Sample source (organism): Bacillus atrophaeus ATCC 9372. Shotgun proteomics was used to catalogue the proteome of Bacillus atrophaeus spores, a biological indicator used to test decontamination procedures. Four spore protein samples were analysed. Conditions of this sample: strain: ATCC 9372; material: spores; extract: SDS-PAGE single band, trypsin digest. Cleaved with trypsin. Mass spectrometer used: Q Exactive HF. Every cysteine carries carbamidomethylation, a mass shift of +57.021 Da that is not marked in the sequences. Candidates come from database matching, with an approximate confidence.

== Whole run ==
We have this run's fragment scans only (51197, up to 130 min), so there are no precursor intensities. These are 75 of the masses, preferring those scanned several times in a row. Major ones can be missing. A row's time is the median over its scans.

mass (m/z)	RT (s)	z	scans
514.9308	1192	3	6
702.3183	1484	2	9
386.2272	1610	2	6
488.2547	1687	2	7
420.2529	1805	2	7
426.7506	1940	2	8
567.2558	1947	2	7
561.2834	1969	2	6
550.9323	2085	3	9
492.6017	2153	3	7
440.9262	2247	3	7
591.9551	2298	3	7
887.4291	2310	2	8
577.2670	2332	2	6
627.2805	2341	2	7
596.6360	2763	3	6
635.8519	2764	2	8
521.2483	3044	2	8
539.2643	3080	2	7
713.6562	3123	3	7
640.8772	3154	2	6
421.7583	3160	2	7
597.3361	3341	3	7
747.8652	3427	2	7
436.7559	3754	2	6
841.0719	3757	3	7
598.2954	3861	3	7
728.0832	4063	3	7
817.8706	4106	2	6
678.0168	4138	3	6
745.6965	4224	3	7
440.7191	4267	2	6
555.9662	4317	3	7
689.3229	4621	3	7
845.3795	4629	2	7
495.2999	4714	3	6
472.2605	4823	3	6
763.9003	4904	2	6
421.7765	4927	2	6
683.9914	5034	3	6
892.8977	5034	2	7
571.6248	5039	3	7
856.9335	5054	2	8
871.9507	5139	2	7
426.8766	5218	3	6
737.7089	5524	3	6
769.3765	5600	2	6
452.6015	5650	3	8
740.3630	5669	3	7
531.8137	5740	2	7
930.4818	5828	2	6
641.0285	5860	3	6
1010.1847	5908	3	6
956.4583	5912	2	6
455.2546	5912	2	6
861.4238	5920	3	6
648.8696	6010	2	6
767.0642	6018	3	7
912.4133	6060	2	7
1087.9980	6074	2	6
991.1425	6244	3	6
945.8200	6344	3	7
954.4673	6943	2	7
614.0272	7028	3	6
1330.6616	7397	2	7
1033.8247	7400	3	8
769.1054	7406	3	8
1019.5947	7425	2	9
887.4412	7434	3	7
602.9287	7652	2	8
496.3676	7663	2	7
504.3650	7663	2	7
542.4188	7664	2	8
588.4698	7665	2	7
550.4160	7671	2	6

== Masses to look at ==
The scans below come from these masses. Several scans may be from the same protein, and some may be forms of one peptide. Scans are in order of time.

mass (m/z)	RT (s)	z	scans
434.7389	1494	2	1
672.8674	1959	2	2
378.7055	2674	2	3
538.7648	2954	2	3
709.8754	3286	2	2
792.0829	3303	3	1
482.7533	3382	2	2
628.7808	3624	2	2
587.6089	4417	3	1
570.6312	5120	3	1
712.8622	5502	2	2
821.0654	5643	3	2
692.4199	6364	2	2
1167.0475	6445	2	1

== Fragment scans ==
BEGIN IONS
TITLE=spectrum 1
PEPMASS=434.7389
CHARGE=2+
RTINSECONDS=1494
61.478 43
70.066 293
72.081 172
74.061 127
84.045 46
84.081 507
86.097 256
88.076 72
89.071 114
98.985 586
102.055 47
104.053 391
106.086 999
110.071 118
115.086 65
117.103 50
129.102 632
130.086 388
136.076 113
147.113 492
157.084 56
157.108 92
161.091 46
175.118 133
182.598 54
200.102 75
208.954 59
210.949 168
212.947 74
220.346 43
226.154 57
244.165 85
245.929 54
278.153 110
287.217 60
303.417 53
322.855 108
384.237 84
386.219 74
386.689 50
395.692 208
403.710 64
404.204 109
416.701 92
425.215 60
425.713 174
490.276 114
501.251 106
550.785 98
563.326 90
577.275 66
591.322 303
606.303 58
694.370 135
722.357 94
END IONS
Best candidate: RLGYTMK
Estimated confidence: 90%
Protein: Homoserine dehydrogenase (BATR1942_13955, A0ABM5M0Z4)
Ion assignments: y1 at 147.113, y2 at 278.153, b4 at 490.276, b5 at 591.322, b6 at 722.357, y1-H2O at 129.102, y1-NH3 at 130.086, a5 at 563.326, a6 at 694.370, Imm-T at 74.061, Imm-K-NH3 at 84.081, Imm-L/I at 86.097, Imm-M at 104.053, Imm-Y at 136.076

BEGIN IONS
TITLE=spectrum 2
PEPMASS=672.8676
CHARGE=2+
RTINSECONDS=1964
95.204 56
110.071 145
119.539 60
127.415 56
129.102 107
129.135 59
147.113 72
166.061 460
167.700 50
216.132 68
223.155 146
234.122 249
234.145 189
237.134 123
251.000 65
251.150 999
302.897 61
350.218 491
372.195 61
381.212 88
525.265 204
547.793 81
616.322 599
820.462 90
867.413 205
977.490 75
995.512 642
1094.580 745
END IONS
Best candidate: IHVKDQVGSFSK
Estimated confidence: 99%
Protein: Homoserine dehydrogenase (BATR1942_13955, A0ABM5M0Z4)
Ion assignments: y1 at 147.113, y2 at 234.145, y3 at 381.212, y5 at 525.265, y8 at 867.413, y9 at 995.512, y10 at 1094.580, y10^2 at 547.793, y11^2 at 616.322, b2 at 251.150, b3 at 350.218, b7 at 820.462, y1-H2O at 129.102, y2-H2O at 216.132, a2 at 223.155, internal-HV at 237.134, Imm-H at 110.071

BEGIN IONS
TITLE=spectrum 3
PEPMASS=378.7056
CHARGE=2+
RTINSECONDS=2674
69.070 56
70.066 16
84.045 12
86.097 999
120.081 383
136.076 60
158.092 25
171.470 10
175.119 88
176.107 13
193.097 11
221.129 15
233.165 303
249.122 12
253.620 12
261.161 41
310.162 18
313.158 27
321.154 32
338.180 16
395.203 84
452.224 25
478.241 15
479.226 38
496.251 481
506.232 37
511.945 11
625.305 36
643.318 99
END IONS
Best candidate: no peptide assigned

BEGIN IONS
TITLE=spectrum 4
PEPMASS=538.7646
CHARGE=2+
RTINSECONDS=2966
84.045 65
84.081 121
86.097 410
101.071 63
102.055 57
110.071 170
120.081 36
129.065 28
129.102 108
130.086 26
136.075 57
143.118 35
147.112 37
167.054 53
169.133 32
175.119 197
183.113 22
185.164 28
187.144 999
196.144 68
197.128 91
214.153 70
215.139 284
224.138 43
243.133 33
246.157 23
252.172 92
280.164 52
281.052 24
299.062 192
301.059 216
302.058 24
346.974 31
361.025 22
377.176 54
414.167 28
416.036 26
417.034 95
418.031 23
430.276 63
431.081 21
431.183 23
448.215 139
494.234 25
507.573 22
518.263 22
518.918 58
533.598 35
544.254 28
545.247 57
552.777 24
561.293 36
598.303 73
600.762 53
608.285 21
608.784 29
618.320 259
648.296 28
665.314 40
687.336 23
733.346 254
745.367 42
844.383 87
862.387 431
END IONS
Best candidate: TLEDGLASDR
Estimated confidence: 99%
Protein: Homoserine dehydrogenase (BATR1942_13955, A0ABM5M0Z4)
Ion assignments: y1 at 175.119, y3 at 377.176, y4 at 448.215, y5 at 561.293, y6 at 618.320, y7 at 733.346, y8 at 862.387, b2 at 215.139, y4-NH3 at 431.183, y8-H2O at 844.383, b2-H2O at 197.128, a2 at 187.144, internal-LE at 243.133, Imm-E-H2O at 84.045, Imm-L/I at 86.097, Imm-E at 102.055

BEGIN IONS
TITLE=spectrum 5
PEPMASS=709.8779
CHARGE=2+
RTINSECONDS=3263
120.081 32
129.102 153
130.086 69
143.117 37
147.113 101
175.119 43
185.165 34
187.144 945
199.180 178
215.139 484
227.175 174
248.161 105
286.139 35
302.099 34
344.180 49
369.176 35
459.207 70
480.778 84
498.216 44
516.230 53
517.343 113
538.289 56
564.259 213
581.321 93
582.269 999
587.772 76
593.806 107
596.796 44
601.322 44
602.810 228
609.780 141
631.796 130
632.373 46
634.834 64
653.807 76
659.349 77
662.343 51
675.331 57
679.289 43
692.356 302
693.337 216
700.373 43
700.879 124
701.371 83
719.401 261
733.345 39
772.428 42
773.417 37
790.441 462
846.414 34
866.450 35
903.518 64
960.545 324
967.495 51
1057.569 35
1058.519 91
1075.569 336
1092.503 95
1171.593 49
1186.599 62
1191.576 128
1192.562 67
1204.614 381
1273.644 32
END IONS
Relative to scan 4, this peptide measures about 342.23 Da heavier. The peaks in common include that scan's b2. Moved by the same mass: scan 4's y1 to 517.343 (y4 here), y3 to 719.401 (y6 here), y4 to 790.441 (y7 here), y5 to 903.518 (y8 here), y6 to 960.545 (y9 here).
Best candidate: TLEDGLASDRITK
Estimated confidence: 99%
Protein: Homoserine dehydrogenase (BATR1942_13955, A0ABM5M0Z4)
Ion assignments: y1 at 147.113, y2 at 248.161, y4 at 517.343, y5 at 632.373, y6 at 719.401, y7 at 790.441, y8 at 903.518, y9 at 960.545, y9^2 at 480.778, y10 at 1075.569, y10^2 at 538.289, y11 at 1204.614, y11^2 at 602.810, y12^2 at 659.349, b2 at 215.139, b3 at 344.180, b4 at 459.207, b5 at 516.230, b10 at 1058.519, b11 at 1171.593, y1-H2O at 129.102, y1-NH3 at 130.086, y7-H2O at 772.428, y7-NH3 at 773.417, y10-H2O at 1057.569, y11-H2O at 1186.599, y11-H2O^2 at 593.806, b5-H2O at 498.216, a2 at 187.144, p-H2O^2 at 700.879, p-NH3^2 at 701.371, internal-DGL at 286.139, internal-EDG at 302.099

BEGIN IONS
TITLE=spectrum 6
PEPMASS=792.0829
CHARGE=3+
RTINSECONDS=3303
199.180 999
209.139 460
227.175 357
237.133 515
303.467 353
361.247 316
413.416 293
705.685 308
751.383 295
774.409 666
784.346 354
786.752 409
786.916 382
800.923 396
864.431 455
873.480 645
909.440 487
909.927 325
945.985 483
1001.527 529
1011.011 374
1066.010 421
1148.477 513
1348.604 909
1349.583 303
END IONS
Best candidate: IIQEHQDKLMHQVGCPVTIK
Estimated confidence: 90%
Protein: Homoserine dehydrogenase (BATR1942_13955, A0ABM5M0Z4)
Ion assignments: y3 at 361.247, y7 at 774.409, y8 at 873.480, y9 at 1001.527, y16^2 at 945.985, b2 at 227.175, b7 at 864.431, b12^2 at 751.383, b13^2 at 800.923, b15^2 at 909.440, y18-NH3^2 at 1066.010, a2 at 199.180

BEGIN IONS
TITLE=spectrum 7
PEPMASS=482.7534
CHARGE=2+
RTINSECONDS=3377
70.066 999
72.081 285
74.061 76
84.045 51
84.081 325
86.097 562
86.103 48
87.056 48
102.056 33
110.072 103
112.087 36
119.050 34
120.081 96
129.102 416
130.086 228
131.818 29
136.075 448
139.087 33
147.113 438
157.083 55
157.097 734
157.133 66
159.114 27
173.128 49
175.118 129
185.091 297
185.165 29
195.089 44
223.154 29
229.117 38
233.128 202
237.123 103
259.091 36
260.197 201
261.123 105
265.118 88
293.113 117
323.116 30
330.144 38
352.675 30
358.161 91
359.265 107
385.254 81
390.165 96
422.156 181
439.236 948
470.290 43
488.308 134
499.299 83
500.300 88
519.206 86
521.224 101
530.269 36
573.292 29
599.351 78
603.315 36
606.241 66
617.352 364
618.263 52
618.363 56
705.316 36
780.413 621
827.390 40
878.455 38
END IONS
Best candidate: SPYEEVLK
Estimated confidence: 99%
Protein: Homoserine dehydrogenase (BATR1942_13955, A0ABM5M0Z4)
Ion assignments: y1 at 147.113, y2 at 260.197, y3 at 359.265, y4 at 488.308, y5 at 617.352, y6 at 780.413, y7^2 at 439.236, b2 at 185.091, b5 at 606.241, y1-H2O at 129.102, y1-NH3 at 130.086, b3-H2O at 330.144, a2 at 157.097, internal-EV at 229.117, internal-PY-CO at 233.128, internal-EE at 259.091, internal-PY at 261.123, internal-YE-CO at 265.118, internal-YE at 293.113, internal-EEV at 358.161, internal-PYE at 390.165, internal-YEE at 422.156, internal-PYEE at 519.206, internal-YEEV at 521.224, Imm-P at 70.066, Imm-V at 72.081, Imm-E-H2O at 84.045, Imm-K-NH3 at 84.081, Imm-L/I at 86.097, Imm-E at 102.056, Imm-Y at 136.075

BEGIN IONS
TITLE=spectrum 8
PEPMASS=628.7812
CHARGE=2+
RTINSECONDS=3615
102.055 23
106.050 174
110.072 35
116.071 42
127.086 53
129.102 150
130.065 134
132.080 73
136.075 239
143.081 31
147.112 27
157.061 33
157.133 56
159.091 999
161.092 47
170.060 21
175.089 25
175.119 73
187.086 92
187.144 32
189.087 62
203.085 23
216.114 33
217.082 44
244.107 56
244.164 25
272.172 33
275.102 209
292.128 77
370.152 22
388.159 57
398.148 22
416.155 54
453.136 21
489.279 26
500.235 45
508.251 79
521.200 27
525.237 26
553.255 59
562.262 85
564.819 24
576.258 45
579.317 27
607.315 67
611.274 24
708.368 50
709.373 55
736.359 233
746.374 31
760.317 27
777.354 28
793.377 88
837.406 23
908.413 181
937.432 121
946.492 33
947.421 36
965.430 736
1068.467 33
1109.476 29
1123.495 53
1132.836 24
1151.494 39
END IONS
Best candidate: STYRVEGN[+0.9840]GWS
Estimated confidence: 99%
Protein: Homoserine dehydrogenase (BATR1942_13955, A0ABM5M0Z4)
Ion assignments: y1 at 106.050, y2 at 292.128, y5 at 521.200, y9 at 1068.467, b2 at 189.087, b4 at 508.251, b5 at 607.315, b6 at 736.359, b7 at 793.377, b8 at 908.413, b9 at 965.430, b10 at 1151.494, b10^2 at 576.258, b9-H2O at 947.421, a2 at 161.092, a6 at 708.368, a9 at 937.432, internal-GW-CO at 216.114, internal-GW at 244.107, internal-GN[+0.9840]GW at 416.155, Imm-E at 102.055, Imm-Y at 136.075, Imm-W at 159.091

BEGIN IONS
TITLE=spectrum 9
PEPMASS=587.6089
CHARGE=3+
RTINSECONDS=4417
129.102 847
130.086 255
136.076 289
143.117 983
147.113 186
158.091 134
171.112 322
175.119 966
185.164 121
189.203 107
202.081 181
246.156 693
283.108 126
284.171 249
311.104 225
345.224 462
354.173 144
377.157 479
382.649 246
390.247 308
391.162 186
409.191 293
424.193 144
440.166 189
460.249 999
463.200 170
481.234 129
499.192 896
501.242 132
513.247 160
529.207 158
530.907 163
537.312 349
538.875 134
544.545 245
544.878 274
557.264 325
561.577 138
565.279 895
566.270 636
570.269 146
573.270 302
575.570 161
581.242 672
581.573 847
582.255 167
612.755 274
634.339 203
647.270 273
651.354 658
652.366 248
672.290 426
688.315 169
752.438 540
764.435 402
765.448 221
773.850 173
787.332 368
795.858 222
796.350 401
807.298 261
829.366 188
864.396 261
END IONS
Best candidate: GISQITDEDINFSKR + a calcium ion in place of two protons (+37.947 Da) (site open)
Estimated confidence: 90%
Protein: Homoserine dehydrogenase (BATR1942_13955, A0ABM5M0Z4)
Ion assignments: y1 at 175.119, y3 at 390.247, y4 at 537.312, y5 at 651.354, y6 at 764.435, y9^2 at 581.242, y11^2 at 688.315, y13^2 at 795.858, y13^3 at 530.907, b2 at 171.112, y1-NH3 at 158.091, y5-NH3 at 634.339, y13-NH3^2 at 787.332, a2 at 143.117

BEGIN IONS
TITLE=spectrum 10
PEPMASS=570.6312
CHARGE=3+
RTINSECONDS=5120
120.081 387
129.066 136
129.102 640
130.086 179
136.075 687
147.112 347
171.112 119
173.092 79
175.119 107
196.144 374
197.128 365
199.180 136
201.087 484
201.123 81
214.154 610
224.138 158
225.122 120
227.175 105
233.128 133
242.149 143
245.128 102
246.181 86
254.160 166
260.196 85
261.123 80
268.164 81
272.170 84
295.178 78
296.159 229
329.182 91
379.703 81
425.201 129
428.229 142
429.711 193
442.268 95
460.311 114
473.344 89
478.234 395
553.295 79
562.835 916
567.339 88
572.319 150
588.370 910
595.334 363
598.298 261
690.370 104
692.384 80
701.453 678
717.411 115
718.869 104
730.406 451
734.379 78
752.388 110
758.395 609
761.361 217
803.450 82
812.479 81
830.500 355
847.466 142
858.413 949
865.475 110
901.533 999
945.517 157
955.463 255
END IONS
Best candidate: LGFSM[+15.9949]NVDLEDVKVK
Estimated confidence: 99%
Protein: Homoserine dehydrogenase (BATR1942_13955, A0ABM5M0Z4)
Ion assignments: y1 at 147.112, y2 at 246.181, y4 at 473.344, y5 at 588.370, y6 at 717.411, y7 at 830.500, y8 at 945.517, b2 at 171.112, y1-H2O at 129.102, y1-NH3 at 130.086, y7-H2O at 812.479, Imm-F at 120.081

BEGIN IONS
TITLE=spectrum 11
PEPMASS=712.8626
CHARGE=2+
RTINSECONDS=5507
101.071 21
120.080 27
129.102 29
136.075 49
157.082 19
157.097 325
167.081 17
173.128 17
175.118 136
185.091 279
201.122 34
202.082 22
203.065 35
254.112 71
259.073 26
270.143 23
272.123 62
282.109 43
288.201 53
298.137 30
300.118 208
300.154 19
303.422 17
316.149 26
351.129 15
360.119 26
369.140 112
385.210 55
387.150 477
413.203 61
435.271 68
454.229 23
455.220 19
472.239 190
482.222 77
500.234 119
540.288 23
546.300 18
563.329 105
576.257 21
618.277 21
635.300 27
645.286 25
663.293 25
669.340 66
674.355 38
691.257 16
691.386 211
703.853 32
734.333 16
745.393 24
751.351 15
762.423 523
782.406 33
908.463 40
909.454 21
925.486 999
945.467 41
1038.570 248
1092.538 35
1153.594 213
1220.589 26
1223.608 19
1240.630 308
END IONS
Best candidate: SPSDIYAQQFLR
Estimated confidence: 99%
Protein: Homoserine dehydrogenase (BATR1942_13955, A0ABM5M0Z4)
Ion assignments: y1 at 175.118, y2 at 288.201, y3 at 435.271, y4 at 563.329, y5 at 691.386, y6 at 762.423, y7 at 925.486, y8 at 1038.570, y9 at 1153.594, y10 at 1240.630, y11^2 at 669.340, b2 at 185.091, b3 at 272.123, b4 at 387.150, b5 at 500.234, b6 at 663.293, b7 at 734.333, y4-NH3 at 546.300, y5-NH3 at 674.355, y6-NH3 at 745.393, y7-NH3 at 908.463, y10-NH3 at 1223.608, b2-H2O at 167.081, b3-H2O at 254.112, b4-H2O at 369.140, b5-H2O at 482.222, b6-H2O at 645.286, a2 at 157.097, a5 at 472.239, a6 at 635.300, p-H2O^2 at 703.853, internal-SD at 203.065, internal-PSD-H2O at 282.109, internal-SDI-H2O at 298.137, internal-PSD at 300.118, internal-SDI at 316.149, internal-PSDI at 413.203, Imm-Q at 101.071, Imm-F at 120.080, Imm-Y at 136.075

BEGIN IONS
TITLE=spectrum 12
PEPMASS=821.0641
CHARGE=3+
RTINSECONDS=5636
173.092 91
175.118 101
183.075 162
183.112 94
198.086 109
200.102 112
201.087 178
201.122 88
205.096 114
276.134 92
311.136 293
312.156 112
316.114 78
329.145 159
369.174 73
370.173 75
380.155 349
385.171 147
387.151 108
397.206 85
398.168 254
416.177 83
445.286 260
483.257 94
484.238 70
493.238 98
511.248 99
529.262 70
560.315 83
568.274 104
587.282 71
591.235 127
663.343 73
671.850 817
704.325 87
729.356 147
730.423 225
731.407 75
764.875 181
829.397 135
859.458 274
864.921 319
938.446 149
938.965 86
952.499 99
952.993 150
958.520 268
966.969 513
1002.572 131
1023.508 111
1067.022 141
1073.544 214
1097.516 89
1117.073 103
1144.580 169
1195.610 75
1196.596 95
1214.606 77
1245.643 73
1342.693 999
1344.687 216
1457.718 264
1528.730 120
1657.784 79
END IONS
Best candidate: EAQSLGFAEADPTADVEGLDAARK
Estimated confidence: 99%
Protein: Homoserine dehydrogenase (BATR1942_13955, A0ABM5M0Z4)
Ion assignments: y4 at 445.286, y5 at 560.315, y7 at 730.423, y8 at 859.458, y9 at 958.520, y10 at 1073.544, y11 at 1144.580, y12 at 1245.643, y13 at 1342.693, y13^2 at 671.850, y14 at 1457.718, y14^2 at 729.356, y15 at 1528.730, y15^2 at 764.875, y16 at 1657.784, y16^2 at 829.397, y17^2 at 864.921, y18^2 at 938.446, y19^2 at 966.969, y20^2 at 1023.508, y21^2 at 1067.022, b2 at 201.087, b3 at 329.145, b4 at 416.177, b5 at 529.262, y13-NH3^2 at 663.343, b2-H2O at 183.075, b3-H2O at 311.136, b4-H2O at 398.168, b5-H2O at 511.248, b6-H2O at 568.274, a2 at 173.092, internal-SL-H2O at 183.112, internal-AQ at 200.102, internal-SL at 201.122, internal-GF at 205.096, internal-GFA at 276.134, internal-EAD at 316.114, internal-ADPT at 385.171, internal-AEAD at 387.151, internal-PTADV at 484.238

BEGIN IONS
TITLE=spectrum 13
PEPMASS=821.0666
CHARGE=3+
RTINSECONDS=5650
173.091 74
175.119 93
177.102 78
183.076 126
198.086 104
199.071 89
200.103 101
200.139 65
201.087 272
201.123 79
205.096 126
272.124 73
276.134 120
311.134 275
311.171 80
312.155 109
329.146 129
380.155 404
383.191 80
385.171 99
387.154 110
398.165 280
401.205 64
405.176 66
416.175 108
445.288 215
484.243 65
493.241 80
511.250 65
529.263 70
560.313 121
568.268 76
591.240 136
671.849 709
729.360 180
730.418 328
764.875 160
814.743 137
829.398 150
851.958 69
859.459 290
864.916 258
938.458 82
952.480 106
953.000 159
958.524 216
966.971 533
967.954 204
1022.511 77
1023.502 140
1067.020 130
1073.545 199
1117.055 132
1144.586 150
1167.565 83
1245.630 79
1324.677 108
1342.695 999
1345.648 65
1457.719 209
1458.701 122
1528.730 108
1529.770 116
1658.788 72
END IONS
The same precursor as scan 12 and at about the same time. Shared peaks include that scan's y15, y15^2, y16^2, y17^2, y18^2, y19^2, y20^2 and y21^2.
Best candidate: EAQSLGFAEADPTADVEGLDAARK
Estimated confidence: 99%
Protein: Homoserine dehydrogenase (BATR1942_13955, A0ABM5M0Z4)
Ion assignments: y4 at 445.288, y5 at 560.313, y7 at 730.418, y8 at 859.459, y9 at 958.524, y10 at 1073.545, y11 at 1144.586, y12 at 1245.630, y13 at 1342.695, y13^2 at 671.849, y14 at 1457.719, y14^2 at 729.360, y15 at 1528.730, y15^2 at 764.875, y16^2 at 829.398, y17^2 at 864.916, y18^2 at 938.458, y19^2 at 966.971, y20^2 at 1023.502, y21^2 at 1067.020, b2 at 201.087, b3 at 329.146, b4 at 416.175, b5 at 529.263, y13-H2O at 1324.677, b2-H2O at 183.076, b3-H2O at 311.134, b4-H2O at 398.165, b5-H2O at 511.250, b6-H2O at 568.268, a2 at 173.091, internal-GF-CO at 177.102, internal-AQ at 200.103, internal-SL at 201.123, internal-GF at 205.096, internal-AEA at 272.124, internal-GFA at 276.134, internal-ADPT at 385.171, internal-GFAE at 405.176

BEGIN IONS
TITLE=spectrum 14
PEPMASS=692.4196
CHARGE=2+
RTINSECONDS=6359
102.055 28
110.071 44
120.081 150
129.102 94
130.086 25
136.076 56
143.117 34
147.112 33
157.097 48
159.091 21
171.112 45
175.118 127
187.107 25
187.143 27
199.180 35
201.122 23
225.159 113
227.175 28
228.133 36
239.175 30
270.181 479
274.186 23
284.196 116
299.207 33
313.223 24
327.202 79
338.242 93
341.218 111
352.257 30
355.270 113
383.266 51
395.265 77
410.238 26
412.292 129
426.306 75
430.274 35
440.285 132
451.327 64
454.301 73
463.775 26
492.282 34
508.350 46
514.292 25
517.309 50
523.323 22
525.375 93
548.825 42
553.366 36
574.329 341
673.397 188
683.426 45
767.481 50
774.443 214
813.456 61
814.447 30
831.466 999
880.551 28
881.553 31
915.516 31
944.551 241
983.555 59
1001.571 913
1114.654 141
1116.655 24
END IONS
Best candidate: VGLLGLGTVGSGVVR
Estimated confidence: 99%
Protein: Homoserine dehydrogenase (BATR1942_13955, A0ABM5M0Z4)
Ion assignments: y1 at 175.118, y2 at 274.186, y4 at 430.274, y5 at 517.309, y6 at 574.329, y7 at 673.397, y8 at 774.443, y9 at 831.466, y10 at 944.551, y11 at 1001.571, y12 at 1114.654, b2 at 157.097, b3 at 270.181, b4 at 383.266, b5 at 440.285, b6 at 553.366, y9-H2O at 813.456, y9-NH3 at 814.447, y10-H2O^2 at 463.775, y11-H2O at 983.555, y11-H2O^2 at 492.282, y12-H2O^2 at 548.825, a2 at 129.102, a4 at 355.270, a5 at 412.292, a6 at 525.375, internal-GL-CO at 143.117, internal-GL at 171.112, internal-LL-CO at 199.180, internal-TV at 201.122, internal-LL at 227.175, internal-GLG at 228.133, internal-GLL at 284.196, internal-GLLG at 341.218

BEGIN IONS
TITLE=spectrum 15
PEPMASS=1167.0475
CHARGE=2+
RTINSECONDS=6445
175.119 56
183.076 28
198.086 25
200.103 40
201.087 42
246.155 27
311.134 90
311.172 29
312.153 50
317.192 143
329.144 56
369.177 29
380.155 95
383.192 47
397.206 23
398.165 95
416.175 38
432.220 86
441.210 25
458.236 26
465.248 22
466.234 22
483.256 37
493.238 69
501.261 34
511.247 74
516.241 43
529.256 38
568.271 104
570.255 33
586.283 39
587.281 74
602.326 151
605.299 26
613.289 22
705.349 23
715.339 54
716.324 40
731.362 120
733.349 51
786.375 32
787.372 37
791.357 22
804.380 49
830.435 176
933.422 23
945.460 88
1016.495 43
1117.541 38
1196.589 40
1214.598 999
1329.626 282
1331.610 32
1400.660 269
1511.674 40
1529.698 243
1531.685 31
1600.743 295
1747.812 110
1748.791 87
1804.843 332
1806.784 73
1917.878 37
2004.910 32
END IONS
Against scan 12, the neutral mass is about 128.09 Da lighter. The peaks in common include that scan's b2, b3, b4 and b5. Moved by the same mass: that scan's y4 to 317.192 (y3 here), y5 to 432.220 (y4 here), y7 to 602.326 (y6 here), y8 to 731.362 (y7 here), y9 to 830.435 (y8 here).
Best candidate: EAQSLGFAEADPTADVEGLDAAR
Estimated confidence: 99%
Protein: Homoserine dehydrogenase (BATR1942_13955, A0ABM5M0Z4)
Ion assignments: y1 at 175.119, y2 at 246.155, y3 at 317.192, y4 at 432.220, y6 at 602.326, y7 at 731.362, y8 at 830.435, y9 at 945.460, y10 at 1016.495, y11 at 1117.541, y12 at 1214.598, y13 at 1329.626, y14 at 1400.660, y15 at 1529.698, y16 at 1600.743, y17 at 1747.812, y18 at 1804.843, b2 at 201.087, b3 at 329.144, b4 at 416.175, b5 at 529.256, b6 at 586.283, b7 at 733.349, b8 at 804.380, b9 at 933.422, y12-H2O at 1196.589, y15-H2O at 1511.674, b2-H2O at 183.076, b3-H2O at 311.134, b4-H2O at 398.165, b5-H2O at 511.247, b6-H2O at 568.271, b7-H2O at 715.339, b7-NH3 at 716.324, b8-H2O at 786.375, internal-AQ at 200.103

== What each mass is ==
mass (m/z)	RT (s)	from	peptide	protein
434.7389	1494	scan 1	RLGYTMK	Homoserine dehydrogenase (A0ABM5M0Z4)
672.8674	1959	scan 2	IHVKDQVGSFSK	Homoserine dehydrogenase (A0ABM5M0Z4)
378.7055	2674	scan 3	not assigned	-
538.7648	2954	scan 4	TLEDGLASDR	Homoserine dehydrogenase (A0ABM5M0Z4)
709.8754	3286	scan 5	TLEDGLASDRITK	Homoserine dehydrogenase (A0ABM5M0Z4)
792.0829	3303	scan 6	IIQEHQDKLMHQVGCPVTIK	Homoserine dehydrogenase (A0ABM5M0Z4)
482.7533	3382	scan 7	SPYEEVLK	Homoserine dehydrogenase (A0ABM5M0Z4)
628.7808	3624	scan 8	STYRVEGN[+0.9840]GWS	Homoserine dehydrogenase (A0ABM5M0Z4)
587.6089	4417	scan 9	GISQITDEDINFSKR with a calcium ion in place of two protons (+37.947 Da); the site is not settled	Homoserine dehydrogenase (A0ABM5M0Z4)
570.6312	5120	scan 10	LGFSM[+15.9949]NVDLEDVKVK	Homoserine dehydrogenase (A0ABM5M0Z4)
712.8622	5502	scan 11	SPSDIYAQQFLR	Homoserine dehydrogenase (A0ABM5M0Z4)
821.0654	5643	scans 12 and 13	EAQSLGFAEADPTADVEGLDAARK	Homoserine dehydrogenase (A0ABM5M0Z4)
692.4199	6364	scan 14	VGLLGLGTVGSGVVR	Homoserine dehydrogenase (A0ABM5M0Z4)
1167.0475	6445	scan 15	EAQSLGFAEADPTADVEGLDAAR	Homoserine dehydrogenase (A0ABM5M0Z4)

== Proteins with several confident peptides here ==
- Scans 1, 2, 4, 5, 6, 7, 8, 9, 10, 11, 12, 13, 14 and 15: 13 peptides of Homoserine dehydrogenase (BATR1942_13955, A0ABM5M0Z4). These scans cover residues 6-40, 141-153, 174-205, 212-247, 341-364 and 423-433 of its 433 residues.